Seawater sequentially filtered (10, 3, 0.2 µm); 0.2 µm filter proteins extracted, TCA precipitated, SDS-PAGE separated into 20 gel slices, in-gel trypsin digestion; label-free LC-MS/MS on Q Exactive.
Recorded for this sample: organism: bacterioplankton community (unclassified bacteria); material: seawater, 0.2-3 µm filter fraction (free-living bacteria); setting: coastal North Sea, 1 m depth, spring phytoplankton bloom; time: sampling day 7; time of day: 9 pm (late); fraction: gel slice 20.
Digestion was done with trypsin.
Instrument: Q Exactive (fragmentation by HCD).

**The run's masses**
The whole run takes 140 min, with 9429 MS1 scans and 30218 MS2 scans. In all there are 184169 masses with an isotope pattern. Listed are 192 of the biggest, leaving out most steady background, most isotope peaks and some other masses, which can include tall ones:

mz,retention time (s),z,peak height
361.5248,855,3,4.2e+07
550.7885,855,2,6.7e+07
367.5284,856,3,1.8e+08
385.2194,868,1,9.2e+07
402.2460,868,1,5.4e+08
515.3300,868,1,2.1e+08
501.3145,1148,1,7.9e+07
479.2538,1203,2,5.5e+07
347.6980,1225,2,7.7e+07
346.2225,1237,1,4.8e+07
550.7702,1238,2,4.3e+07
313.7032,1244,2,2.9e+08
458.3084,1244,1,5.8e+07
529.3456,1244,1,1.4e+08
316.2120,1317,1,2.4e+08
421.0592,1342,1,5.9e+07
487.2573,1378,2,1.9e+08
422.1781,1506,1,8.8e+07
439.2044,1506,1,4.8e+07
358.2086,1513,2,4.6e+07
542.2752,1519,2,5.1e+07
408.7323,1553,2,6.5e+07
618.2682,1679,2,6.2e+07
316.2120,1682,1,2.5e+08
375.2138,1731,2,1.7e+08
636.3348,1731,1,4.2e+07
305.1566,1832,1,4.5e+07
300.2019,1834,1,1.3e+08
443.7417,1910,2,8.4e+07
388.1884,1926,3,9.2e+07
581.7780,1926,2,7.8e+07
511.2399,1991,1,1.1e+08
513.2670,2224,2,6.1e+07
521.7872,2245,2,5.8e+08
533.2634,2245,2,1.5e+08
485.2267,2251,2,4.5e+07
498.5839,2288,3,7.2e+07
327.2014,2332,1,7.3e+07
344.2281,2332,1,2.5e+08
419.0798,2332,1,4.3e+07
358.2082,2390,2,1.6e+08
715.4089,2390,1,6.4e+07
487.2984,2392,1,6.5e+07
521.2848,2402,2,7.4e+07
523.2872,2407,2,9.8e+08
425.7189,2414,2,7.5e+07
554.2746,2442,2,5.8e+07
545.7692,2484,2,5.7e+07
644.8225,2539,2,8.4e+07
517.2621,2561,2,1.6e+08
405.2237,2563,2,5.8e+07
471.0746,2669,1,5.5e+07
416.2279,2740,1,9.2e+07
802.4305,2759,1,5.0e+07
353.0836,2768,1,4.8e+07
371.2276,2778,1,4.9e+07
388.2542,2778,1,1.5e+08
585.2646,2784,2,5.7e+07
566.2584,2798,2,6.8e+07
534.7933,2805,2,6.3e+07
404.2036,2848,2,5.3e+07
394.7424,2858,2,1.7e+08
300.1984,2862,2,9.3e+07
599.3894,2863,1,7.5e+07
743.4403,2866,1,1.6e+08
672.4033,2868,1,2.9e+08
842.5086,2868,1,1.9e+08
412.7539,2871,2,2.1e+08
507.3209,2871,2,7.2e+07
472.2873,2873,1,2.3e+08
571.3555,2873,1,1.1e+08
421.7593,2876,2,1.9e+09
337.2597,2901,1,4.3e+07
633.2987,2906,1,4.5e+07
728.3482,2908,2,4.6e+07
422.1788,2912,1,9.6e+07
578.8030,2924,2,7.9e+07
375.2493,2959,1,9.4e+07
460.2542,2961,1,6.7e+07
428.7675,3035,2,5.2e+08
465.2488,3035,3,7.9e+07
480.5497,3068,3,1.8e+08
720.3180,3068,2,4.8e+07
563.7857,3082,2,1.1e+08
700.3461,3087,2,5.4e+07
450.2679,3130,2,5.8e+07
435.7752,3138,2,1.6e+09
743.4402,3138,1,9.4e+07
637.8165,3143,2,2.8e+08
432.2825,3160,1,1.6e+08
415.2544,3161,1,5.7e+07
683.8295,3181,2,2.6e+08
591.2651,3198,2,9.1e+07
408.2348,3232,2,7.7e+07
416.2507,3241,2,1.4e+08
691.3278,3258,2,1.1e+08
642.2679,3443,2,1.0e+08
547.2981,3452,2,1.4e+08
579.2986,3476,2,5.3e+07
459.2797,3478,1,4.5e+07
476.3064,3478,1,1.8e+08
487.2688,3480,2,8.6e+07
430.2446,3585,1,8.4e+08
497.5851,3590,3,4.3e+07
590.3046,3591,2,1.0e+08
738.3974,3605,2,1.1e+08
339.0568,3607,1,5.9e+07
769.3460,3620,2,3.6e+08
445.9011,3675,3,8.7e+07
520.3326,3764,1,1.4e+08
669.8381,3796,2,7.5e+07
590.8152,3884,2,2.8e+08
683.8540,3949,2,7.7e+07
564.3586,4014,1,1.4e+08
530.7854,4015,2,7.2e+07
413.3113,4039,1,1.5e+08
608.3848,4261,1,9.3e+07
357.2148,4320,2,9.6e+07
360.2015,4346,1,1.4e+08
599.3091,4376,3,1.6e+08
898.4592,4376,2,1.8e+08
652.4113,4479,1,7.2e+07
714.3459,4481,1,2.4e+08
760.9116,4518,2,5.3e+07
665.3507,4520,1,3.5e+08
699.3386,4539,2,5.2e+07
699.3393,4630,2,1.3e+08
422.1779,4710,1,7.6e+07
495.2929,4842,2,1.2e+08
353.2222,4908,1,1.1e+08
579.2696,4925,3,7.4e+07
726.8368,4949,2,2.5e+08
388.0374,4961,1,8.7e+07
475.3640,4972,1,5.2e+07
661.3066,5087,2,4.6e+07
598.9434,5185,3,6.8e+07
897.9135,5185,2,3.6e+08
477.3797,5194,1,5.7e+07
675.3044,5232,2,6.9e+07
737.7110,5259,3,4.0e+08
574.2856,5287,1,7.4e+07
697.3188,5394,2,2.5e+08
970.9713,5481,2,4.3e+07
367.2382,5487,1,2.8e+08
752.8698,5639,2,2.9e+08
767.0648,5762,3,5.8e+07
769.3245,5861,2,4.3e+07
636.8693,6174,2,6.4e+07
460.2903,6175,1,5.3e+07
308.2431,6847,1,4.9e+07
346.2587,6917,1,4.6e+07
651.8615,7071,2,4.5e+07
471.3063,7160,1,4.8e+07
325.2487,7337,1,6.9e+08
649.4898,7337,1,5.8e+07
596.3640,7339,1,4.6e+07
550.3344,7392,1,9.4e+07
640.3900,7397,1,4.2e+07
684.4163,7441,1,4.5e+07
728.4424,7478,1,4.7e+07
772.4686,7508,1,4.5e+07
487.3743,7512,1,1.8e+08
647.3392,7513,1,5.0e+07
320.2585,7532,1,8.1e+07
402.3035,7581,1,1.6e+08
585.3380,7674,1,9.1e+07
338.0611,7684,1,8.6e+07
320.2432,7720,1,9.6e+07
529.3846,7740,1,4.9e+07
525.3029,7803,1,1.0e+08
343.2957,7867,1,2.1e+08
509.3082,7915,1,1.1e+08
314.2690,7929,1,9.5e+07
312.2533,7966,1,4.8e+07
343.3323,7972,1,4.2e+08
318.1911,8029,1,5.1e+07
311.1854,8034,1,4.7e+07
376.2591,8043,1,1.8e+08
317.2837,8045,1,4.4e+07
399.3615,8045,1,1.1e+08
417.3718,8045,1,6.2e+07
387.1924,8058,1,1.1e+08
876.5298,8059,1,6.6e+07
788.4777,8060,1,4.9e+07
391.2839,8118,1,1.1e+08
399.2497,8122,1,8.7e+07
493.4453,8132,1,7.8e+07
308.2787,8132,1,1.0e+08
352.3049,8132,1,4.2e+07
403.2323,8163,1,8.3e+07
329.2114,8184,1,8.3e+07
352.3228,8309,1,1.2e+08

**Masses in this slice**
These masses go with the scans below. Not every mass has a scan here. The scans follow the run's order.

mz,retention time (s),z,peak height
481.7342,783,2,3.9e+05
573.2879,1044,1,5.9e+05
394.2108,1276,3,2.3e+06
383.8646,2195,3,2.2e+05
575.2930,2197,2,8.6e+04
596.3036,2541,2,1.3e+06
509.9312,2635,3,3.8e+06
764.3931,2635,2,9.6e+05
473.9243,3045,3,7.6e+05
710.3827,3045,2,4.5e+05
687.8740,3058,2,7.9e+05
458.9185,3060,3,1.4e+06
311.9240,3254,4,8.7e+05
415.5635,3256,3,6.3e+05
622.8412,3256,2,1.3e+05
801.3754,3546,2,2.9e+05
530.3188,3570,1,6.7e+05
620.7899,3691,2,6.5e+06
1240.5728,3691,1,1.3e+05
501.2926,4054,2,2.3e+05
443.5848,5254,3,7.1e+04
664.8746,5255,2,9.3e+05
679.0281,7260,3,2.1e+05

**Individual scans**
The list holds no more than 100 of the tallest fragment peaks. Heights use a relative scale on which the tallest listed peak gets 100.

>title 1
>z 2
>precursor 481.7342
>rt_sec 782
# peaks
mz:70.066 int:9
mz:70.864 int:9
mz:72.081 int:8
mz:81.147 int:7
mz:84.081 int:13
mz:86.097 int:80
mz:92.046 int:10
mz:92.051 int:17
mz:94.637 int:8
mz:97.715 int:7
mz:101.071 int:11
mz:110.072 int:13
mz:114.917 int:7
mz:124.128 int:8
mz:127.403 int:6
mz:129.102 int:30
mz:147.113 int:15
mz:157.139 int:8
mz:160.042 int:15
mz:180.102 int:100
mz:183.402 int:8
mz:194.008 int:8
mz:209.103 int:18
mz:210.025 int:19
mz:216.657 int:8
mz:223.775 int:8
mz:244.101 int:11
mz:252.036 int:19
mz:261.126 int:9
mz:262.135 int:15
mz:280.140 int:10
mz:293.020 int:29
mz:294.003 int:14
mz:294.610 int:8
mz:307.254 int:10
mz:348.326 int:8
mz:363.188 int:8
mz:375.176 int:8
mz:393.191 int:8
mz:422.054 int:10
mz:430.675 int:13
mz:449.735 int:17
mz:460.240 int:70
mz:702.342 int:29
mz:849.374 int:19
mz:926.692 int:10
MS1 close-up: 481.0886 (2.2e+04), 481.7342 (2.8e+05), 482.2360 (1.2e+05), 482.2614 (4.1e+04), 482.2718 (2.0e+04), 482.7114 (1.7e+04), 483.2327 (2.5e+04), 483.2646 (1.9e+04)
Rank 1: LM[Oxidation]NQPTDK
Certainty: 0.99
Alternative assignments: none close
Peak identities: 70.066 [imm. P], 84.081 [imm. K-NH3], 86.097 [imm. L/I], 101.071 [imm. Q], 129.102 [y1-H2O], 147.113 [y1], 261.126 [b2], 262.135 [y2], 363.188 [y3], 375.176 [b3], 449.735 [p-CH4SO^2+], 460.240 [y4], 702.342 [y6], 849.374 [y7]

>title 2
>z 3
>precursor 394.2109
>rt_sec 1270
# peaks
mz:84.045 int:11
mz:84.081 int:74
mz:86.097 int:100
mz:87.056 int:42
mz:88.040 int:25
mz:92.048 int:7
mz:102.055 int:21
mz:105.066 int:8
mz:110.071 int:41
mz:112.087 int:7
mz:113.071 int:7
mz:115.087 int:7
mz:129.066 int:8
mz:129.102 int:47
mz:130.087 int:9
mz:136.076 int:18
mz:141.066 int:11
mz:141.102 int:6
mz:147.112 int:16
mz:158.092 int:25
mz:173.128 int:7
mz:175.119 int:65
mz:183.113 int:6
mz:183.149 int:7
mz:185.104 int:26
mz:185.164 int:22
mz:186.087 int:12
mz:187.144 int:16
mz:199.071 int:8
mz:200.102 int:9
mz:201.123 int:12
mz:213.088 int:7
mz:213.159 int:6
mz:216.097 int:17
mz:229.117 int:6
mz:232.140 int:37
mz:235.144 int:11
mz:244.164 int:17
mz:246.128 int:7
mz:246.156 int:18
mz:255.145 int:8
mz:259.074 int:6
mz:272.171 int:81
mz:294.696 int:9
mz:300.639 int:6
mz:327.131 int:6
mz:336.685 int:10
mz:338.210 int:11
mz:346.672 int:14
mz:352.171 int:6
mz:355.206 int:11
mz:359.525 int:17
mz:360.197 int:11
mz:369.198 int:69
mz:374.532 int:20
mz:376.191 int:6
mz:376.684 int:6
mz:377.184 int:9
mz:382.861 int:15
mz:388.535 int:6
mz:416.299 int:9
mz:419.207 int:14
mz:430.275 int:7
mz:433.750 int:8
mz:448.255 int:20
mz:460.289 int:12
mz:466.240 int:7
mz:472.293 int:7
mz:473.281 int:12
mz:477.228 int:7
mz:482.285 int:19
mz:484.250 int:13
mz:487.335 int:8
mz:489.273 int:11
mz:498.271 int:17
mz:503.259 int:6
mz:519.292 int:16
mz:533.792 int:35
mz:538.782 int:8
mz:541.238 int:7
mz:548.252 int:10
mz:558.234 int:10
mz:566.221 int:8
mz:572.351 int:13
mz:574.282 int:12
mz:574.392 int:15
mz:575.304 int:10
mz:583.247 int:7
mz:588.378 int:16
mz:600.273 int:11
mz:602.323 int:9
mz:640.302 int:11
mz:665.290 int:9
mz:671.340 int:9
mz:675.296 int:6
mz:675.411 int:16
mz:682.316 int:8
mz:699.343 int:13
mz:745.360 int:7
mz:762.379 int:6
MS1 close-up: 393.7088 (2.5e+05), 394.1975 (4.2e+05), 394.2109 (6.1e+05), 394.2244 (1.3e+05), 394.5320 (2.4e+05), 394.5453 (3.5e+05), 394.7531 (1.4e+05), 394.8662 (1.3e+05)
Rank 1: NAEREVIHGR
Certainty: 0.99
Alternative assignments: none close
Peak identities: 84.045 [imm. E-H2O], 86.097 [imm. L/I], 87.056 [a1], 102.055 [imm. E], 110.071 [imm. H], 112.087 [imm. R-NH3], 158.092 [a2], 175.119 [y1], 185.104 [y3^2+], 186.087 [b2], 232.140 [y2], 300.639 [b5^2+], 352.171 [y3-NH3], 369.198 [y3], 388.535 [p-NH3^3+], 433.750 [y7^2+], 466.240 [b8-H2O^2+], 482.285 [y4], 489.273 [y8-H2O^2+], 498.271 [y8^2+], 533.792 [y9^2+], 583.247 [b5-NH3], 600.273 [b5], 682.316 [b6-NH3], 699.343 [b6]

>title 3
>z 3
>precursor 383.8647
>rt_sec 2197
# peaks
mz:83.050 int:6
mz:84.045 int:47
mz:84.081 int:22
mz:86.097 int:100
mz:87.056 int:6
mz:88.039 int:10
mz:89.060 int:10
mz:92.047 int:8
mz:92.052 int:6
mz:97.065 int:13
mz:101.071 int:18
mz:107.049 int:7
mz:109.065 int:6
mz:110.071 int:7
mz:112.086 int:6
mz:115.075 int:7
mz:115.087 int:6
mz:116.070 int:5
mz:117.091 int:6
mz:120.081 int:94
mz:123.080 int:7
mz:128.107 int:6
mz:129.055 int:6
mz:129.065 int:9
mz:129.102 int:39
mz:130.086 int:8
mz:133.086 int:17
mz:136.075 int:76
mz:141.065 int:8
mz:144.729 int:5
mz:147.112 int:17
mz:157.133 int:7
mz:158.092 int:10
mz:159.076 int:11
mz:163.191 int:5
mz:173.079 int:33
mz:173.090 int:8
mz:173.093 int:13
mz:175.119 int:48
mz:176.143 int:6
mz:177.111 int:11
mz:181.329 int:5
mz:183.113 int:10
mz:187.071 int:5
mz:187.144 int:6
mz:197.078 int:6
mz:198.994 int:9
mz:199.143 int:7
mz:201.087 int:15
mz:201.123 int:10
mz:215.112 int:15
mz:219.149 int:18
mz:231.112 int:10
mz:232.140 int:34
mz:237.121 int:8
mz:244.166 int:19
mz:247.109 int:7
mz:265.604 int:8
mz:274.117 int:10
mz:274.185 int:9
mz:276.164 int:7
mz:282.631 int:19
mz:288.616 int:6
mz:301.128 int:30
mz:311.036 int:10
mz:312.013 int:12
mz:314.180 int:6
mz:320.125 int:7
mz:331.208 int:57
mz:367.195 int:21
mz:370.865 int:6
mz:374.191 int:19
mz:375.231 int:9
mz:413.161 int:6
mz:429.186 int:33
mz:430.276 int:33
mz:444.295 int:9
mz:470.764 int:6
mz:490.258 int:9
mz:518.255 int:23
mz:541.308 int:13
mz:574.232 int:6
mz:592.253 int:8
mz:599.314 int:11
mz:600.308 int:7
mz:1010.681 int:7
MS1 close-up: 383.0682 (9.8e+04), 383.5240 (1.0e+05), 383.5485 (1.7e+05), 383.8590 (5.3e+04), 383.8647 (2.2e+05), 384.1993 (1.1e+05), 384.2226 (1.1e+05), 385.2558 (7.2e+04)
Rank 1: YHQYQVVGR
Certainty: 0.99
Alternative assignments: none close
Peak identities: 84.045 [imm. Q-NH3], 101.071 [imm. Q], 110.071 [imm. H], 112.086 [imm. R-NH3], 136.075 [imm. Y], 158.092 [y1-NH3], 175.119 [y1], 215.112 [y2-NH3], 232.140 [y2], 301.128 [b2], 314.180 [y3-NH3], 331.208 [y3], 429.186 [b3], 430.276 [y4], 541.308 [y5-NH3], 592.253 [b4]

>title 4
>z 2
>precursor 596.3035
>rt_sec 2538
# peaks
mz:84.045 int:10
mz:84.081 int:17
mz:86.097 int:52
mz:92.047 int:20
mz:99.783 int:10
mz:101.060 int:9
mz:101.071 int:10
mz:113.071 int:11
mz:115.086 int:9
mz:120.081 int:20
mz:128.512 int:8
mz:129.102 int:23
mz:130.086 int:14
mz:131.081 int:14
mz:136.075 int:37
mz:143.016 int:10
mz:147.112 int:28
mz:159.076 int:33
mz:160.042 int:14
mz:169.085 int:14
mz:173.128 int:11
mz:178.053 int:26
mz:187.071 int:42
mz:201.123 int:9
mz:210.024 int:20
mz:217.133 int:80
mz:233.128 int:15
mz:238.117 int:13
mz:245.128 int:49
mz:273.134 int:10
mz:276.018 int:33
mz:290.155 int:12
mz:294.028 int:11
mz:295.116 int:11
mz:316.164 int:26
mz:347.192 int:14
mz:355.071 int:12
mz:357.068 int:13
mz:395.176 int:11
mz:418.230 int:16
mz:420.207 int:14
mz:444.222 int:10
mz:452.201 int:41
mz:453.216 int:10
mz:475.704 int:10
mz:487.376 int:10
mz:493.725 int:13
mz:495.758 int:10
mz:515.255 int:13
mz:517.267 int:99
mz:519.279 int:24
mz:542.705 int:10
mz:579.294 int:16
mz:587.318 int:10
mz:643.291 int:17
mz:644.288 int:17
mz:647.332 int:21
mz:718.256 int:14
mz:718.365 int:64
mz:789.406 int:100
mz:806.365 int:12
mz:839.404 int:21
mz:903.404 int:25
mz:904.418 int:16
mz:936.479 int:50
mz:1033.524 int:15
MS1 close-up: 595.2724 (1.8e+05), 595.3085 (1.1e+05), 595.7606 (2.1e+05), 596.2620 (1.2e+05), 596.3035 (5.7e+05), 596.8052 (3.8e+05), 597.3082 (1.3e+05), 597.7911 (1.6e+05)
Rank 1: GTPFAAQTAAEK
Certainty: 0.99
Alternative assignments: none close
Peak identities: 84.045 [imm. E-H2O], 84.081 [imm. K-NH3], 101.071 [imm. Q], 120.081 [imm. F], 129.102 [y1-H2O], 130.086 [y1-NH3], 131.081 [a2], 147.112 [y1], 159.076 [b2], 238.117 [b3-H2O], 316.164 [internal PFA], 347.192 [y3], 418.230 [y4], 517.267 [y10^2+], 519.279 [y5], 647.332 [y6], 718.365 [y7], 789.406 [y8], 936.479 [y9], 1033.524 [y10]

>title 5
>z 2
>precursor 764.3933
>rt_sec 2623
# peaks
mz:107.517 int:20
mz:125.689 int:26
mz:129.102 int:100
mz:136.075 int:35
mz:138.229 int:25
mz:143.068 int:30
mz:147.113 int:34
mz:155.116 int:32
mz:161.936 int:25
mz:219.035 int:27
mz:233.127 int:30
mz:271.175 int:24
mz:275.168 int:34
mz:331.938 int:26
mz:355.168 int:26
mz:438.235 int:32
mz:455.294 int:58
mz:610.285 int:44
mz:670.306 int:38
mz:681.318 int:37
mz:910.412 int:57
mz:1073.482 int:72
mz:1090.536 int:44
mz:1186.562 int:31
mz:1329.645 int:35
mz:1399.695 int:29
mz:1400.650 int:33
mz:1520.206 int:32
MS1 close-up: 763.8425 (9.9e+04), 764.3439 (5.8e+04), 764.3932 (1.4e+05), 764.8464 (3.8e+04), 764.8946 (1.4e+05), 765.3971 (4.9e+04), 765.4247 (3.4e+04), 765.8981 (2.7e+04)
Rank 1: KAAALYTQAGDYQK
Certainty: 0.99
Alternative assignments: none close
Peak identities: 129.102 [y1-H2O], 136.075 [imm. Y], 147.113 [y1], 271.175 [b3], 275.168 [y2], 438.235 [y3], 455.294 [b5], 610.285 [y5], 681.318 [y6], 910.412 [y8], 1073.482 [y9], 1090.536 [b11], 1186.562 [y10], 1399.695 [y13]

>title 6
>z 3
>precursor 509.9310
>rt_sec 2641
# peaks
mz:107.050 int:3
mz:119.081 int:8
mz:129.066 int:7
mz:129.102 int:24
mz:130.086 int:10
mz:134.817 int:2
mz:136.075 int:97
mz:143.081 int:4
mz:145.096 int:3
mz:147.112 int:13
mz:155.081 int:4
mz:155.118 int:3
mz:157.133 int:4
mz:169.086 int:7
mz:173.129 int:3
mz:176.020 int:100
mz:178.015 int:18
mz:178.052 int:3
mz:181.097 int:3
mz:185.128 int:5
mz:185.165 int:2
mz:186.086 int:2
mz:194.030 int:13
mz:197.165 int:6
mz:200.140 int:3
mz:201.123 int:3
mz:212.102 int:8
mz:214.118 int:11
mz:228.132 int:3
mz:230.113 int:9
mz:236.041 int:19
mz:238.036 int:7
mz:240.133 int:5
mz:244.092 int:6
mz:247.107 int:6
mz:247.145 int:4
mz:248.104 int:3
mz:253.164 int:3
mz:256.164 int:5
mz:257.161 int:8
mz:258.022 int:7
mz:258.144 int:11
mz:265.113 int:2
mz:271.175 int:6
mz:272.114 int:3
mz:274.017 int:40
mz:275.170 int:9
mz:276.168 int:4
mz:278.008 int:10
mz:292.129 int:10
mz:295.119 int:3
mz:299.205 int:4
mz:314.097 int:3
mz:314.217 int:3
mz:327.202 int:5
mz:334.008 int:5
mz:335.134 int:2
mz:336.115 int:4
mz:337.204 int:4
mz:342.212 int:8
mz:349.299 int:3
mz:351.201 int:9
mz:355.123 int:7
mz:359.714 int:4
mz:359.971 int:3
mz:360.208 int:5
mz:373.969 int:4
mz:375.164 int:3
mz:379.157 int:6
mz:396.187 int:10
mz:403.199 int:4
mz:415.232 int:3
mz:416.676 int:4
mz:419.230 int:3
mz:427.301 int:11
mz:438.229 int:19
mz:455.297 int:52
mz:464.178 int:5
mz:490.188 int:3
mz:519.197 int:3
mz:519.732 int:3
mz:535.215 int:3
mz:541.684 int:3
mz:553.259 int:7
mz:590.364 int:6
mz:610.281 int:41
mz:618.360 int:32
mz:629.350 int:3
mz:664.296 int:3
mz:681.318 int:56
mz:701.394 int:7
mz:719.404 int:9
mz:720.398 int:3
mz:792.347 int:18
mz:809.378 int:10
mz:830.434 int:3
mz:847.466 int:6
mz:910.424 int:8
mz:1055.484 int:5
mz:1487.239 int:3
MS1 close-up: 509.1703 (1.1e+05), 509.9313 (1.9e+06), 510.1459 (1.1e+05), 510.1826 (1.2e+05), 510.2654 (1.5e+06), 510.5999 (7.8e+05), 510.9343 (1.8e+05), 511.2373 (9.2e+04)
Same neutral mass as scan 5, at another charge and at about the same time. Shared peaks include scan 5's b3, b5, y1, y2, y3, y5, y6 and y8.
Rank 1: KAAALYTQAGDYQK
Certainty: 0.99
Alternative assignments: none close
Peak identities: 129.066 [internal AG], 129.102 [y1-H2O], 130.086 [y1-NH3], 136.075 [imm. Y], 143.081 [internal AA], 147.112 [y1], 157.133 [internal AL-CO], 185.128 [internal AL], 200.140 [b2], 212.102 [internal TQ-H2O], 214.118 [internal AAA], 230.113 [internal TQ], 244.092 [internal AGD], 253.164 [b3-H2O], 256.164 [internal AAL], 257.161 [y2-H2O], 258.144 [y2-NH3], 271.175 [b3], 275.170 [y2], 292.129 [internal YQ], 314.217 [a4], 327.202 [internal AAAL], 336.115 [internal GDY], 342.212 [b4], 351.201 [b7-H2O^2+], 360.208 [b7^2+], 396.187 [y7-H2O^2+], 415.232 [b8-H2O^2+], 419.230 [internal AALY], 427.301 [a5], 438.229 [y3], 455.297 [b5], 464.178 [internal GDYQ], 553.259 [y4], 590.364 [a6], 610.281 [y5], 618.360 [b6], 664.296 [y6-NH3], 681.318 [y6], 701.394 [b7-H2O], 719.404 [b7], 792.347 [y7-NH3], 809.378 [y7], 830.434 [b8-NH3], 847.466 [b8], 910.424 [y8], 1055.484 [y9-H2O]

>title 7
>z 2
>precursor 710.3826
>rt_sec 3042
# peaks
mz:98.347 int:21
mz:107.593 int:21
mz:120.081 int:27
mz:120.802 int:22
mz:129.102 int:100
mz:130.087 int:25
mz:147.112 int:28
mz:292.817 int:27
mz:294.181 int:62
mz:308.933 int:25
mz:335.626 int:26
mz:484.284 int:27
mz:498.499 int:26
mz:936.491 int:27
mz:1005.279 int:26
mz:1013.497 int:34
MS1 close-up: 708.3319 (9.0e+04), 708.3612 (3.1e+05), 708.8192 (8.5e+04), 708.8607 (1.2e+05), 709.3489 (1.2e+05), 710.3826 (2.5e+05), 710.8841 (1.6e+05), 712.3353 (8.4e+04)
Rank 1: KNAAVAQTNDIFK
Certainty: 0.90
Alternative assignments: none close
Peak identities: 120.081 [imm. F], 129.102 [y1-H2O], 130.087 [y1-NH3], 147.112 [y1], 294.181 [y2], 484.284 [b5], 936.491 [y8], 1013.497 [b10]

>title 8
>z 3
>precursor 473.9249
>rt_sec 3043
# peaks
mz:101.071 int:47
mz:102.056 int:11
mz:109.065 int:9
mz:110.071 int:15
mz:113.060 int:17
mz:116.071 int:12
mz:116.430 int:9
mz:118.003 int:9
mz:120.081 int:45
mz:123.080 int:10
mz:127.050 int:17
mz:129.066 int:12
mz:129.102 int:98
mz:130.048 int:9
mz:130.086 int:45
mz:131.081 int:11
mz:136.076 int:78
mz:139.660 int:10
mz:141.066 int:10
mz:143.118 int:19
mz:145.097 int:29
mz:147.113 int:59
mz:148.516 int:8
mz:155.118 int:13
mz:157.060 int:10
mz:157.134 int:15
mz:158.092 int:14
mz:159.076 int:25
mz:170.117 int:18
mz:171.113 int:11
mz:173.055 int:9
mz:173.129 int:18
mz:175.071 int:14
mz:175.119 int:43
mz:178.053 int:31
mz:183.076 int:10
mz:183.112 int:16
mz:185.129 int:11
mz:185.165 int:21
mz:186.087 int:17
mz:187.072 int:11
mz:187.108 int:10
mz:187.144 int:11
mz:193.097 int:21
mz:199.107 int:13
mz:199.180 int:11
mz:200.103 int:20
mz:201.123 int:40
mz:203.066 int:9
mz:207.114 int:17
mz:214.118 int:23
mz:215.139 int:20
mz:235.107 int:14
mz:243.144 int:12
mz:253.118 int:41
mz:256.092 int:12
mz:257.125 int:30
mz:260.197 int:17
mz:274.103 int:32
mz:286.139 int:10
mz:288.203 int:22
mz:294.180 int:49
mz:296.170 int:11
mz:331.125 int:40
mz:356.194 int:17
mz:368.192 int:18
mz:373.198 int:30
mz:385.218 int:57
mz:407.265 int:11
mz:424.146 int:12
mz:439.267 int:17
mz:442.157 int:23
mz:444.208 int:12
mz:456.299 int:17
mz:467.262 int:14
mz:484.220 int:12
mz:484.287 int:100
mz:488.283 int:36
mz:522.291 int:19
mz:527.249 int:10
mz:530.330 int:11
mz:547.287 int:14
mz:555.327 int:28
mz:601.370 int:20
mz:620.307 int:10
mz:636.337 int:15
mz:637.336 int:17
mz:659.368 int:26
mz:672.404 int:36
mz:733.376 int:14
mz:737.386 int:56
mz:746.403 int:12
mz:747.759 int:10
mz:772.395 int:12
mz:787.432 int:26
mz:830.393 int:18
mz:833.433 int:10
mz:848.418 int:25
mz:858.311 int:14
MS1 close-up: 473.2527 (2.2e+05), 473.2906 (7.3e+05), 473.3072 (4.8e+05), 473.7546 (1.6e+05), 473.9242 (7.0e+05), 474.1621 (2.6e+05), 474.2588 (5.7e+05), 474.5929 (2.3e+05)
Same neutral mass as scan 7, at another charge and at about the same time. Recurring here: that scan's b5, y1 and y2.
Rank 1: KNAAVAQTNDIFK
Certainty: 0.99
Alternative assignments: none close
Peak identities: 101.071 [imm. Q], 120.081 [imm. F], 129.102 [y1-H2O], 130.086 [y1-NH3], 147.113 [y1], 243.144 [b2], 257.125 [internal NAA], 294.180 [y2], 296.170 [b3-H2O], 331.125 [internal TND], 356.194 [internal NAAV], 368.192 [b4-NH3], 385.218 [b4], 407.265 [y3], 444.208 [internal TNDI], 467.262 [b5-NH3], 484.287 [b5], 522.291 [y4], 555.327 [b6], 636.337 [y5], 637.336 [b12^2+], 737.386 [y6], 848.418 [y7-NH3]

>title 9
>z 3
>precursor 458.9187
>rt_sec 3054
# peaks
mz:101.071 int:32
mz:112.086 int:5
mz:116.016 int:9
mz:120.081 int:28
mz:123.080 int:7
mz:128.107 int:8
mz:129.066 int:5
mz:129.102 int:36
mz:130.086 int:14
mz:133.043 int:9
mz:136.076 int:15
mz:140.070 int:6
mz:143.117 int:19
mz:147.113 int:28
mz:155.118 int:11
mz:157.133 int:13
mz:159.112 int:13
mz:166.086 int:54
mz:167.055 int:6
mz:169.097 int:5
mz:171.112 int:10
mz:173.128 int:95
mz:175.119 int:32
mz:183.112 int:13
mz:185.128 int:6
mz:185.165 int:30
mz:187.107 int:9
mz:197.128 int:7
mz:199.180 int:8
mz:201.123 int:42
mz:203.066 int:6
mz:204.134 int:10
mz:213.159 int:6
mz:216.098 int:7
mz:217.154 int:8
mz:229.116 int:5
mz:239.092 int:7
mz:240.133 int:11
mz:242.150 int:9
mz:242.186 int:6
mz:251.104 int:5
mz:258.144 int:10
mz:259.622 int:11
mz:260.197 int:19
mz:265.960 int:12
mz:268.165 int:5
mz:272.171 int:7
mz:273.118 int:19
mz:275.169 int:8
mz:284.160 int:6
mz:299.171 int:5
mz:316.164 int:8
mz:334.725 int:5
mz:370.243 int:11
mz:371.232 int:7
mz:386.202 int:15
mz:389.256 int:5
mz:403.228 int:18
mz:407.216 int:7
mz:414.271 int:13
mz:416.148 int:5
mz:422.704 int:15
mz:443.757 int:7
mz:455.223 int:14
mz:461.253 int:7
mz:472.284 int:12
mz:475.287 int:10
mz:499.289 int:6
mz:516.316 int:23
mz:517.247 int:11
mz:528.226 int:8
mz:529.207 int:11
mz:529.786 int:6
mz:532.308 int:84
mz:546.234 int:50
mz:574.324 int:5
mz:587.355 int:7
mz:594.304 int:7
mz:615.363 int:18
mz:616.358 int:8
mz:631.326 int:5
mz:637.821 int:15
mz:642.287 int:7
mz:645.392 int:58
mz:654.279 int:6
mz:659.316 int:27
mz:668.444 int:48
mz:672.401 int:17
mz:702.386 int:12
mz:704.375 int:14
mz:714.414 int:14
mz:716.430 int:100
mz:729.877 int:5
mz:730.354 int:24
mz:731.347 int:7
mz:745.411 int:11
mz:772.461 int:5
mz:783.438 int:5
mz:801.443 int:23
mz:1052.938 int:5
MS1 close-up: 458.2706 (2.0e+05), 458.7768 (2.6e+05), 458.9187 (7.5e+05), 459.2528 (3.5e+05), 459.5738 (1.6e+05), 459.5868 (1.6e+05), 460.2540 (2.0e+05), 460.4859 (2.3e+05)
Rank 1: KEQC[Carbamidomethyl]LALGTQVK
Certainty: 0.99
Alternative assignments: none close
Peak identities: 101.071 [imm. Q], 129.102 [y1-H2O], 130.086 [y1-NH3], 133.043 [imm. C(cam)], 147.113 [y1], 240.133 [b2-H2O], 242.150 [internal ALG], 258.144 [b2], 386.202 [b3], 475.287 [y4], 528.226 [b4-H2O], 529.207 [b4-NH3], 532.308 [y5], 546.234 [b4], 631.326 [a5], 642.287 [b5-NH3], 645.392 [y6], 659.316 [b5], 716.430 [y7], 730.354 [b6]

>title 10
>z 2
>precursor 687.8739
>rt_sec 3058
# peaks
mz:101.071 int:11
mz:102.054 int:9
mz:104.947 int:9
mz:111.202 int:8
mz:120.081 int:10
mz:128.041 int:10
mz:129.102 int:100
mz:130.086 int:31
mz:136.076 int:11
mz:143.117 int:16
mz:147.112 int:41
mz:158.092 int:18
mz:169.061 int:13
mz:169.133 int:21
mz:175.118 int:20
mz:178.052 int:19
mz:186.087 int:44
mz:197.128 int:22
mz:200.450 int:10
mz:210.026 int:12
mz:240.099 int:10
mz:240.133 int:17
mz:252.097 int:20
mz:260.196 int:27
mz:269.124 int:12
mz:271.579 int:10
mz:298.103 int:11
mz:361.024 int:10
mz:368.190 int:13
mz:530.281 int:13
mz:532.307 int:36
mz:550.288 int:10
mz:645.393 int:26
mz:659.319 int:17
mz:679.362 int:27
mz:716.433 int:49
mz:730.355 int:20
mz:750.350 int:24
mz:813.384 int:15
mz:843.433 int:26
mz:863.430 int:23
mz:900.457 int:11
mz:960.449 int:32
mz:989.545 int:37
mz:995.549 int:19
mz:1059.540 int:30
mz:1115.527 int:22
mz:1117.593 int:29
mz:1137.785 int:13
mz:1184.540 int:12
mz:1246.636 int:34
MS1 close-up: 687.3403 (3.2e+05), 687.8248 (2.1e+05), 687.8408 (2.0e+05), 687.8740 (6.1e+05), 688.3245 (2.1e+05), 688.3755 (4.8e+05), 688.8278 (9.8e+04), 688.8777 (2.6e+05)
Same neutral mass as scan 9, in a different charge state and at about the same time. Shared peaks include that scan's b5, b6, y1, y5, y6 and y7.
Rank 1: KEQC[Carbamidomethyl]LALGTQVK
Certainty: 0.99
Alternative assignments: none close
Peak identities: 101.071 [imm. Q], 102.054 [imm. E], 129.102 [y1-H2O], 130.086 [y1-NH3], 147.112 [y1], 240.133 [b2-H2O], 368.190 [b3-H2O], 532.307 [y5], 645.393 [y6], 659.319 [b5], 679.362 [p-NH3^2+], 716.433 [y7], 730.355 [b6], 843.433 [b7], 900.457 [b8], 989.545 [y9], 1117.593 [y10], 1246.636 [y11]

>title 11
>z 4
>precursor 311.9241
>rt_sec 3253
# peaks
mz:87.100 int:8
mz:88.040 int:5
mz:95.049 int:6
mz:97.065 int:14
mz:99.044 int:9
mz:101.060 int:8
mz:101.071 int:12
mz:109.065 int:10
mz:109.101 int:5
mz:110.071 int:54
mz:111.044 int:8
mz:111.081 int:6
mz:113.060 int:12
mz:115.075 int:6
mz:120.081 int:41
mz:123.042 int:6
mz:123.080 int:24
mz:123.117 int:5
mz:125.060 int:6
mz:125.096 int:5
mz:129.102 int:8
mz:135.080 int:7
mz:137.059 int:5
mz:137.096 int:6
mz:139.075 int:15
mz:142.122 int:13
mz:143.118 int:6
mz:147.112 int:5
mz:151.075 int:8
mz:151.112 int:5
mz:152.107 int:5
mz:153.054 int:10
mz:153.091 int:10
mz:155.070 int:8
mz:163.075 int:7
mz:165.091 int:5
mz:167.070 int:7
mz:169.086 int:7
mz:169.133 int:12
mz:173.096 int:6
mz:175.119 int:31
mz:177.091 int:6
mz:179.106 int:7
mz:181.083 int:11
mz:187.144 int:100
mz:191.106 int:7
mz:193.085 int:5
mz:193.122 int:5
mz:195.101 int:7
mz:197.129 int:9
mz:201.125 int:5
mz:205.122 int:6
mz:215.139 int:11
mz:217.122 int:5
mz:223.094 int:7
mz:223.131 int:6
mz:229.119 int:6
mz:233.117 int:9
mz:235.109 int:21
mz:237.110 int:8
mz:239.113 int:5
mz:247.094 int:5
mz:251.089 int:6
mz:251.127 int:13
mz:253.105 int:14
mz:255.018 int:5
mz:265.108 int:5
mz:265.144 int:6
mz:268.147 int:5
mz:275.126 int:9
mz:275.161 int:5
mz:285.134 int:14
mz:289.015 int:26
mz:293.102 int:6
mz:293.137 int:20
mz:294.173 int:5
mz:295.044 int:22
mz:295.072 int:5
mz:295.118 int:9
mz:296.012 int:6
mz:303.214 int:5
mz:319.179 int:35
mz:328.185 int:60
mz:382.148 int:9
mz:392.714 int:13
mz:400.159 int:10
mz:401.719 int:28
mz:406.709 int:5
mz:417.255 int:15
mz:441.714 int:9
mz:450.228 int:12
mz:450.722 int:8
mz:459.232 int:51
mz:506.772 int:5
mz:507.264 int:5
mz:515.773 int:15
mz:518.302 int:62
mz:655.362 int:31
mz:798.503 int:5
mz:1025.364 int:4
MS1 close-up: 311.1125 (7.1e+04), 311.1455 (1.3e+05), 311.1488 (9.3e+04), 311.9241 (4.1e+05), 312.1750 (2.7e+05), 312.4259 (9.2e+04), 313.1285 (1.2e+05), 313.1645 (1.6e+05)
Rank 1: LTLDFHTNKR
Certainty: 0.99
Alternative assignments: none close
Peak identities: 88.040 [imm. D], 110.071 [imm. H], 120.081 [imm. F], 175.119 [y1], 187.144 [a2], 197.129 [b2-H2O], 201.125 [internal LD-CO], 215.139 [b2], 229.119 [internal LD], 239.113 [internal HT], 268.147 [y6^3+], 285.134 [internal FH], 303.214 [y2], 319.179 [y5-H2O^2+], 328.185 [y5^2+], 392.714 [y6-H2O^2+], 400.159 [internal DFH], 401.719 [y6^2+], 417.255 [y3], 450.228 [y7-H2O^2+], 450.722 [y7-NH3^2+], 459.232 [y7^2+], 506.772 [y8-H2O^2+], 507.264 [y8-NH3^2+], 515.773 [y8^2+], 518.302 [y4], 655.362 [y5]

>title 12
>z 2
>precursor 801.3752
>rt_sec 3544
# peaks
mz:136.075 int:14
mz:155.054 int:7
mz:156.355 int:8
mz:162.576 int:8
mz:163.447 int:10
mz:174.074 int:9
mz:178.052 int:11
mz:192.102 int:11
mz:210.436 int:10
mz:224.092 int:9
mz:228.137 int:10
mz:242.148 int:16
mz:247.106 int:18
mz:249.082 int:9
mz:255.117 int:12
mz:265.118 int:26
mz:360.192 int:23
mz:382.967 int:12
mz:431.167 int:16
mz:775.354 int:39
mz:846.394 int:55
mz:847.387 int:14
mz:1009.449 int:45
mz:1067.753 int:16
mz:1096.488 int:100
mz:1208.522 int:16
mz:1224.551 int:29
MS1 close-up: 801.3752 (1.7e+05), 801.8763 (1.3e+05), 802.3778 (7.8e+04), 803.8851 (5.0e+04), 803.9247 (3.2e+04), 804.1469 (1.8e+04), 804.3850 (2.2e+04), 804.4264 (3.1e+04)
Rank 1: YTIQSYASTRPEGE
Certainty: 0.90
Alternative assignments: none close
Peak identities: 136.075 [imm. Y], 242.148 [internal IQ], 247.106 [b2-H2O], 265.118 [b2], 360.192 [b3-H2O], 775.354 [y7], 846.394 [y8], 1009.449 [y9], 1096.488 [y10], 1224.551 [y11]

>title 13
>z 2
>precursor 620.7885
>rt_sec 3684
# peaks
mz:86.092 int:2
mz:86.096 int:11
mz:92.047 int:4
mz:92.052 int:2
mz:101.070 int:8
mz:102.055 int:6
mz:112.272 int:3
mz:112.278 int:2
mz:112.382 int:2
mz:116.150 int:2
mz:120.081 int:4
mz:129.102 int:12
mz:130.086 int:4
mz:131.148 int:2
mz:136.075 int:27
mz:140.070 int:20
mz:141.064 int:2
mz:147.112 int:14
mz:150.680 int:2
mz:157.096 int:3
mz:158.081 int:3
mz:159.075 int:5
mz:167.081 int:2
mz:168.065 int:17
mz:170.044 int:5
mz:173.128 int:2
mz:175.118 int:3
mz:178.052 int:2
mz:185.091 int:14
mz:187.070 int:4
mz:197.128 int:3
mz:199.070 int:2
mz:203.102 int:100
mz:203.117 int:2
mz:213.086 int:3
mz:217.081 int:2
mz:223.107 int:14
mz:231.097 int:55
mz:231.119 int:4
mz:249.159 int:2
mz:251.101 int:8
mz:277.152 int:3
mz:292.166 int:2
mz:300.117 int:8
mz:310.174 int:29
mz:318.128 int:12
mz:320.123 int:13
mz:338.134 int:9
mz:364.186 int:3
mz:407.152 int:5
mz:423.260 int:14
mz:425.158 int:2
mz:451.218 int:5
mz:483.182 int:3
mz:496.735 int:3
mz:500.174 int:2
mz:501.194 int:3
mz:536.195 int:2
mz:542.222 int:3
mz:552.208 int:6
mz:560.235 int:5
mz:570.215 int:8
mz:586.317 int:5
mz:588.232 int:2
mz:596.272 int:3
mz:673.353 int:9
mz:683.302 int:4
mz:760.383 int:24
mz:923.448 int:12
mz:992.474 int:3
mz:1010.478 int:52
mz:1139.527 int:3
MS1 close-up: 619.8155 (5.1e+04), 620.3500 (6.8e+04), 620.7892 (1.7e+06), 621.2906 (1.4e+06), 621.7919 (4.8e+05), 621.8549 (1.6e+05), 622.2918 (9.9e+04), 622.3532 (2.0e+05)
Rank 1: TESYSSYIYK
Certainty: 0.99
Alternative assignments: none close
Peak identities: 86.096 [imm. L/I], 102.055 [imm. E], 129.102 [y1-H2O], 130.086 [y1-NH3], 136.075 [imm. Y], 147.112 [y1], 199.070 [internal ES-H2O], 203.102 [a2], 213.086 [b2-H2O], 217.081 [internal ES], 223.107 [internal SY-CO], 231.097 [b2], 249.159 [internal YI-CO], 251.101 [internal SY], 277.152 [internal YI], 292.166 [y2-H2O], 300.117 [b3-H2O], 310.174 [y2], 318.128 [b3], 320.123 [internal SYS-H2O], 338.134 [internal SYS], 364.186 [internal SYI], 423.260 [y3], 451.218 [internal SSYI], 496.735 [y8-H2O^2+], 501.194 [internal YSSY], 586.317 [y4], 673.353 [y5], 760.383 [y6], 923.448 [y7], 992.474 [y8-H2O], 1010.478 [y8], 1139.527 [y9]

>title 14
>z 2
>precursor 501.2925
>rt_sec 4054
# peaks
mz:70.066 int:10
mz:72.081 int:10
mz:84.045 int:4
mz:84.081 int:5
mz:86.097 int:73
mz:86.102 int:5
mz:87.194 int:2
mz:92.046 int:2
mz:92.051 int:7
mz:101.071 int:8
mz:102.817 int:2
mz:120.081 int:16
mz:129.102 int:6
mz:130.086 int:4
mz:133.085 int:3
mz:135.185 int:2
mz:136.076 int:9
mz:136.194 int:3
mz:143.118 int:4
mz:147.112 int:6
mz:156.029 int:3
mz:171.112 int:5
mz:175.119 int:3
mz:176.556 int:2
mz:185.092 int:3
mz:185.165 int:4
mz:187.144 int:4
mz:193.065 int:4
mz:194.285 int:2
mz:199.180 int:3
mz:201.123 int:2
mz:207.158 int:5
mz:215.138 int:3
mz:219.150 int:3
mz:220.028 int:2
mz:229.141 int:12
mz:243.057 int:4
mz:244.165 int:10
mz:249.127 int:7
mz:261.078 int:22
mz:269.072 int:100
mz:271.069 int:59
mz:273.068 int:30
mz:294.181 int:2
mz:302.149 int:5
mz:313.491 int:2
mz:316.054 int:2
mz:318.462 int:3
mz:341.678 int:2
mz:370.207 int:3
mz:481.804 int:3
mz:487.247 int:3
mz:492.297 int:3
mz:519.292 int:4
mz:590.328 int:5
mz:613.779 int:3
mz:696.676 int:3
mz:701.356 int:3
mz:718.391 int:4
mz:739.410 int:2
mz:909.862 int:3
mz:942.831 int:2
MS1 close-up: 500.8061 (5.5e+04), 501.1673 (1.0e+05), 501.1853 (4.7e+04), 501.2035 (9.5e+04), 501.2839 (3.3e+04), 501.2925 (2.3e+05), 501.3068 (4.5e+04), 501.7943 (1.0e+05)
Rank 1: LGIQAFQPK
Certainty: 0.85
Alternative assignments: none close
Peak identities: 70.066 [imm. P], 84.045 [imm. Q-NH3], 84.081 [imm. K-NH3], 86.097 [imm. L/I], 101.071 [imm. Q], 120.081 [imm. F], 129.102 [y1-H2O], 130.086 [y1-NH3], 143.118 [a2], 147.112 [y1], 171.112 [b2], 244.165 [y2], 370.207 [internal GIQA], 519.292 [y4], 590.328 [y5], 701.356 [y6-NH3], 718.391 [y6]

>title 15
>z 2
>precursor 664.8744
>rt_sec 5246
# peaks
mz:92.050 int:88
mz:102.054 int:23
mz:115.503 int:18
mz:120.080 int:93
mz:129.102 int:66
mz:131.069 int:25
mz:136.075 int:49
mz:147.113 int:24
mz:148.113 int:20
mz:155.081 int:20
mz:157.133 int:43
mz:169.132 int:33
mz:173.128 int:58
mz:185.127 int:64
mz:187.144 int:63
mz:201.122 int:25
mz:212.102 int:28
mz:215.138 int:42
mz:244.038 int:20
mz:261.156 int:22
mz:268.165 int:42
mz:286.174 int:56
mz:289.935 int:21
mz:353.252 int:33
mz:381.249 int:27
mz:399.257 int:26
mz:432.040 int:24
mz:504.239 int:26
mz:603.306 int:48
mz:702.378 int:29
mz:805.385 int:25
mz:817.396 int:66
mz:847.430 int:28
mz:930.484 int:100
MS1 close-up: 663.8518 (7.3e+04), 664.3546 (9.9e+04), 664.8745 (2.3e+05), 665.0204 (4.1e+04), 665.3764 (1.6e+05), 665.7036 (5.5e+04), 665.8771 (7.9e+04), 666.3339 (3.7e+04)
Rank 1: LATIVDIVDQNK
Certainty: 0.98
Alternative assignments: none close
Peak identities: 129.102 [y1-H2O], 147.113 [y1], 157.133 [a2], 185.127 [b2], 261.156 [y2], 268.165 [b3-H2O], 286.174 [b3], 381.249 [b4-H2O], 399.257 [b4], 504.239 [y4], 603.306 [y5], 930.484 [y8]

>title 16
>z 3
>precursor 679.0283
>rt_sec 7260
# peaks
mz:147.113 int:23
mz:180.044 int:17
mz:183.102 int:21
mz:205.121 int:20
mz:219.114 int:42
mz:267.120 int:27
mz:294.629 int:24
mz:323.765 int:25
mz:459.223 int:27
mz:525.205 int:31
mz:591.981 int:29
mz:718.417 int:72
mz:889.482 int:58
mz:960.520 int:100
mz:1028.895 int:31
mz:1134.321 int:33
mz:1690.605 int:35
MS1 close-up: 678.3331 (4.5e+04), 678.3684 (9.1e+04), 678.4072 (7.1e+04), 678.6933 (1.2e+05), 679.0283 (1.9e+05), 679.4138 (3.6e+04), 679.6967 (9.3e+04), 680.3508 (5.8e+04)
Rank 1: FAAGSAAGALGSLAGNPFDVLK as its M+1 isotope
Certainty: 0.60
Alternative assignments: none close
Peak identities: 147.113 [y1], 219.114 [b2], 459.223 [internal PFDV], 718.417 [y6], 889.482 [y8], 960.520 [y9]

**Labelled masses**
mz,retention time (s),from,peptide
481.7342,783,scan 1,LM[Oxidation]NQPTDK
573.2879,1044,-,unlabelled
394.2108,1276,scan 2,NAEREVIHGR
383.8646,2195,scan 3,YHQYQVVGR
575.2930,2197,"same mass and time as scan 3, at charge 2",YHQYQVVGR
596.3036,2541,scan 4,GTPFAAQTAAEK
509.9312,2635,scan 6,KAAALYTQAGDYQK
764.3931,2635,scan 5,KAAALYTQAGDYQK
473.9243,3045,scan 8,KNAAVAQTNDIFK
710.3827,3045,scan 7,KNAAVAQTNDIFK
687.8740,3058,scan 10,KEQC[Carbamidomethyl]LALGTQVK
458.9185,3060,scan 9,KEQC[Carbamidomethyl]LALGTQVK
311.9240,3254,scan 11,LTLDFHTNKR
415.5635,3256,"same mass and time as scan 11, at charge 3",LTLDFHTNKR
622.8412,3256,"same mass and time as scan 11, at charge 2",LTLDFHTNKR
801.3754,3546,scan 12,YTIQSYASTRPEGE
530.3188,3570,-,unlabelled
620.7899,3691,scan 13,TESYSSYIYK
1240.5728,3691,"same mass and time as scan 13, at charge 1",TESYSSYIYK
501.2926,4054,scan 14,LGIQAFQPK
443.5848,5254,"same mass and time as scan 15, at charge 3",LATIVDIVDQNK
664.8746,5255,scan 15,LATIVDIVDQNK
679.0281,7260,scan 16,FAAGSAAGALGSLAGNPFDVLK as its M+1 isotope (uncertain)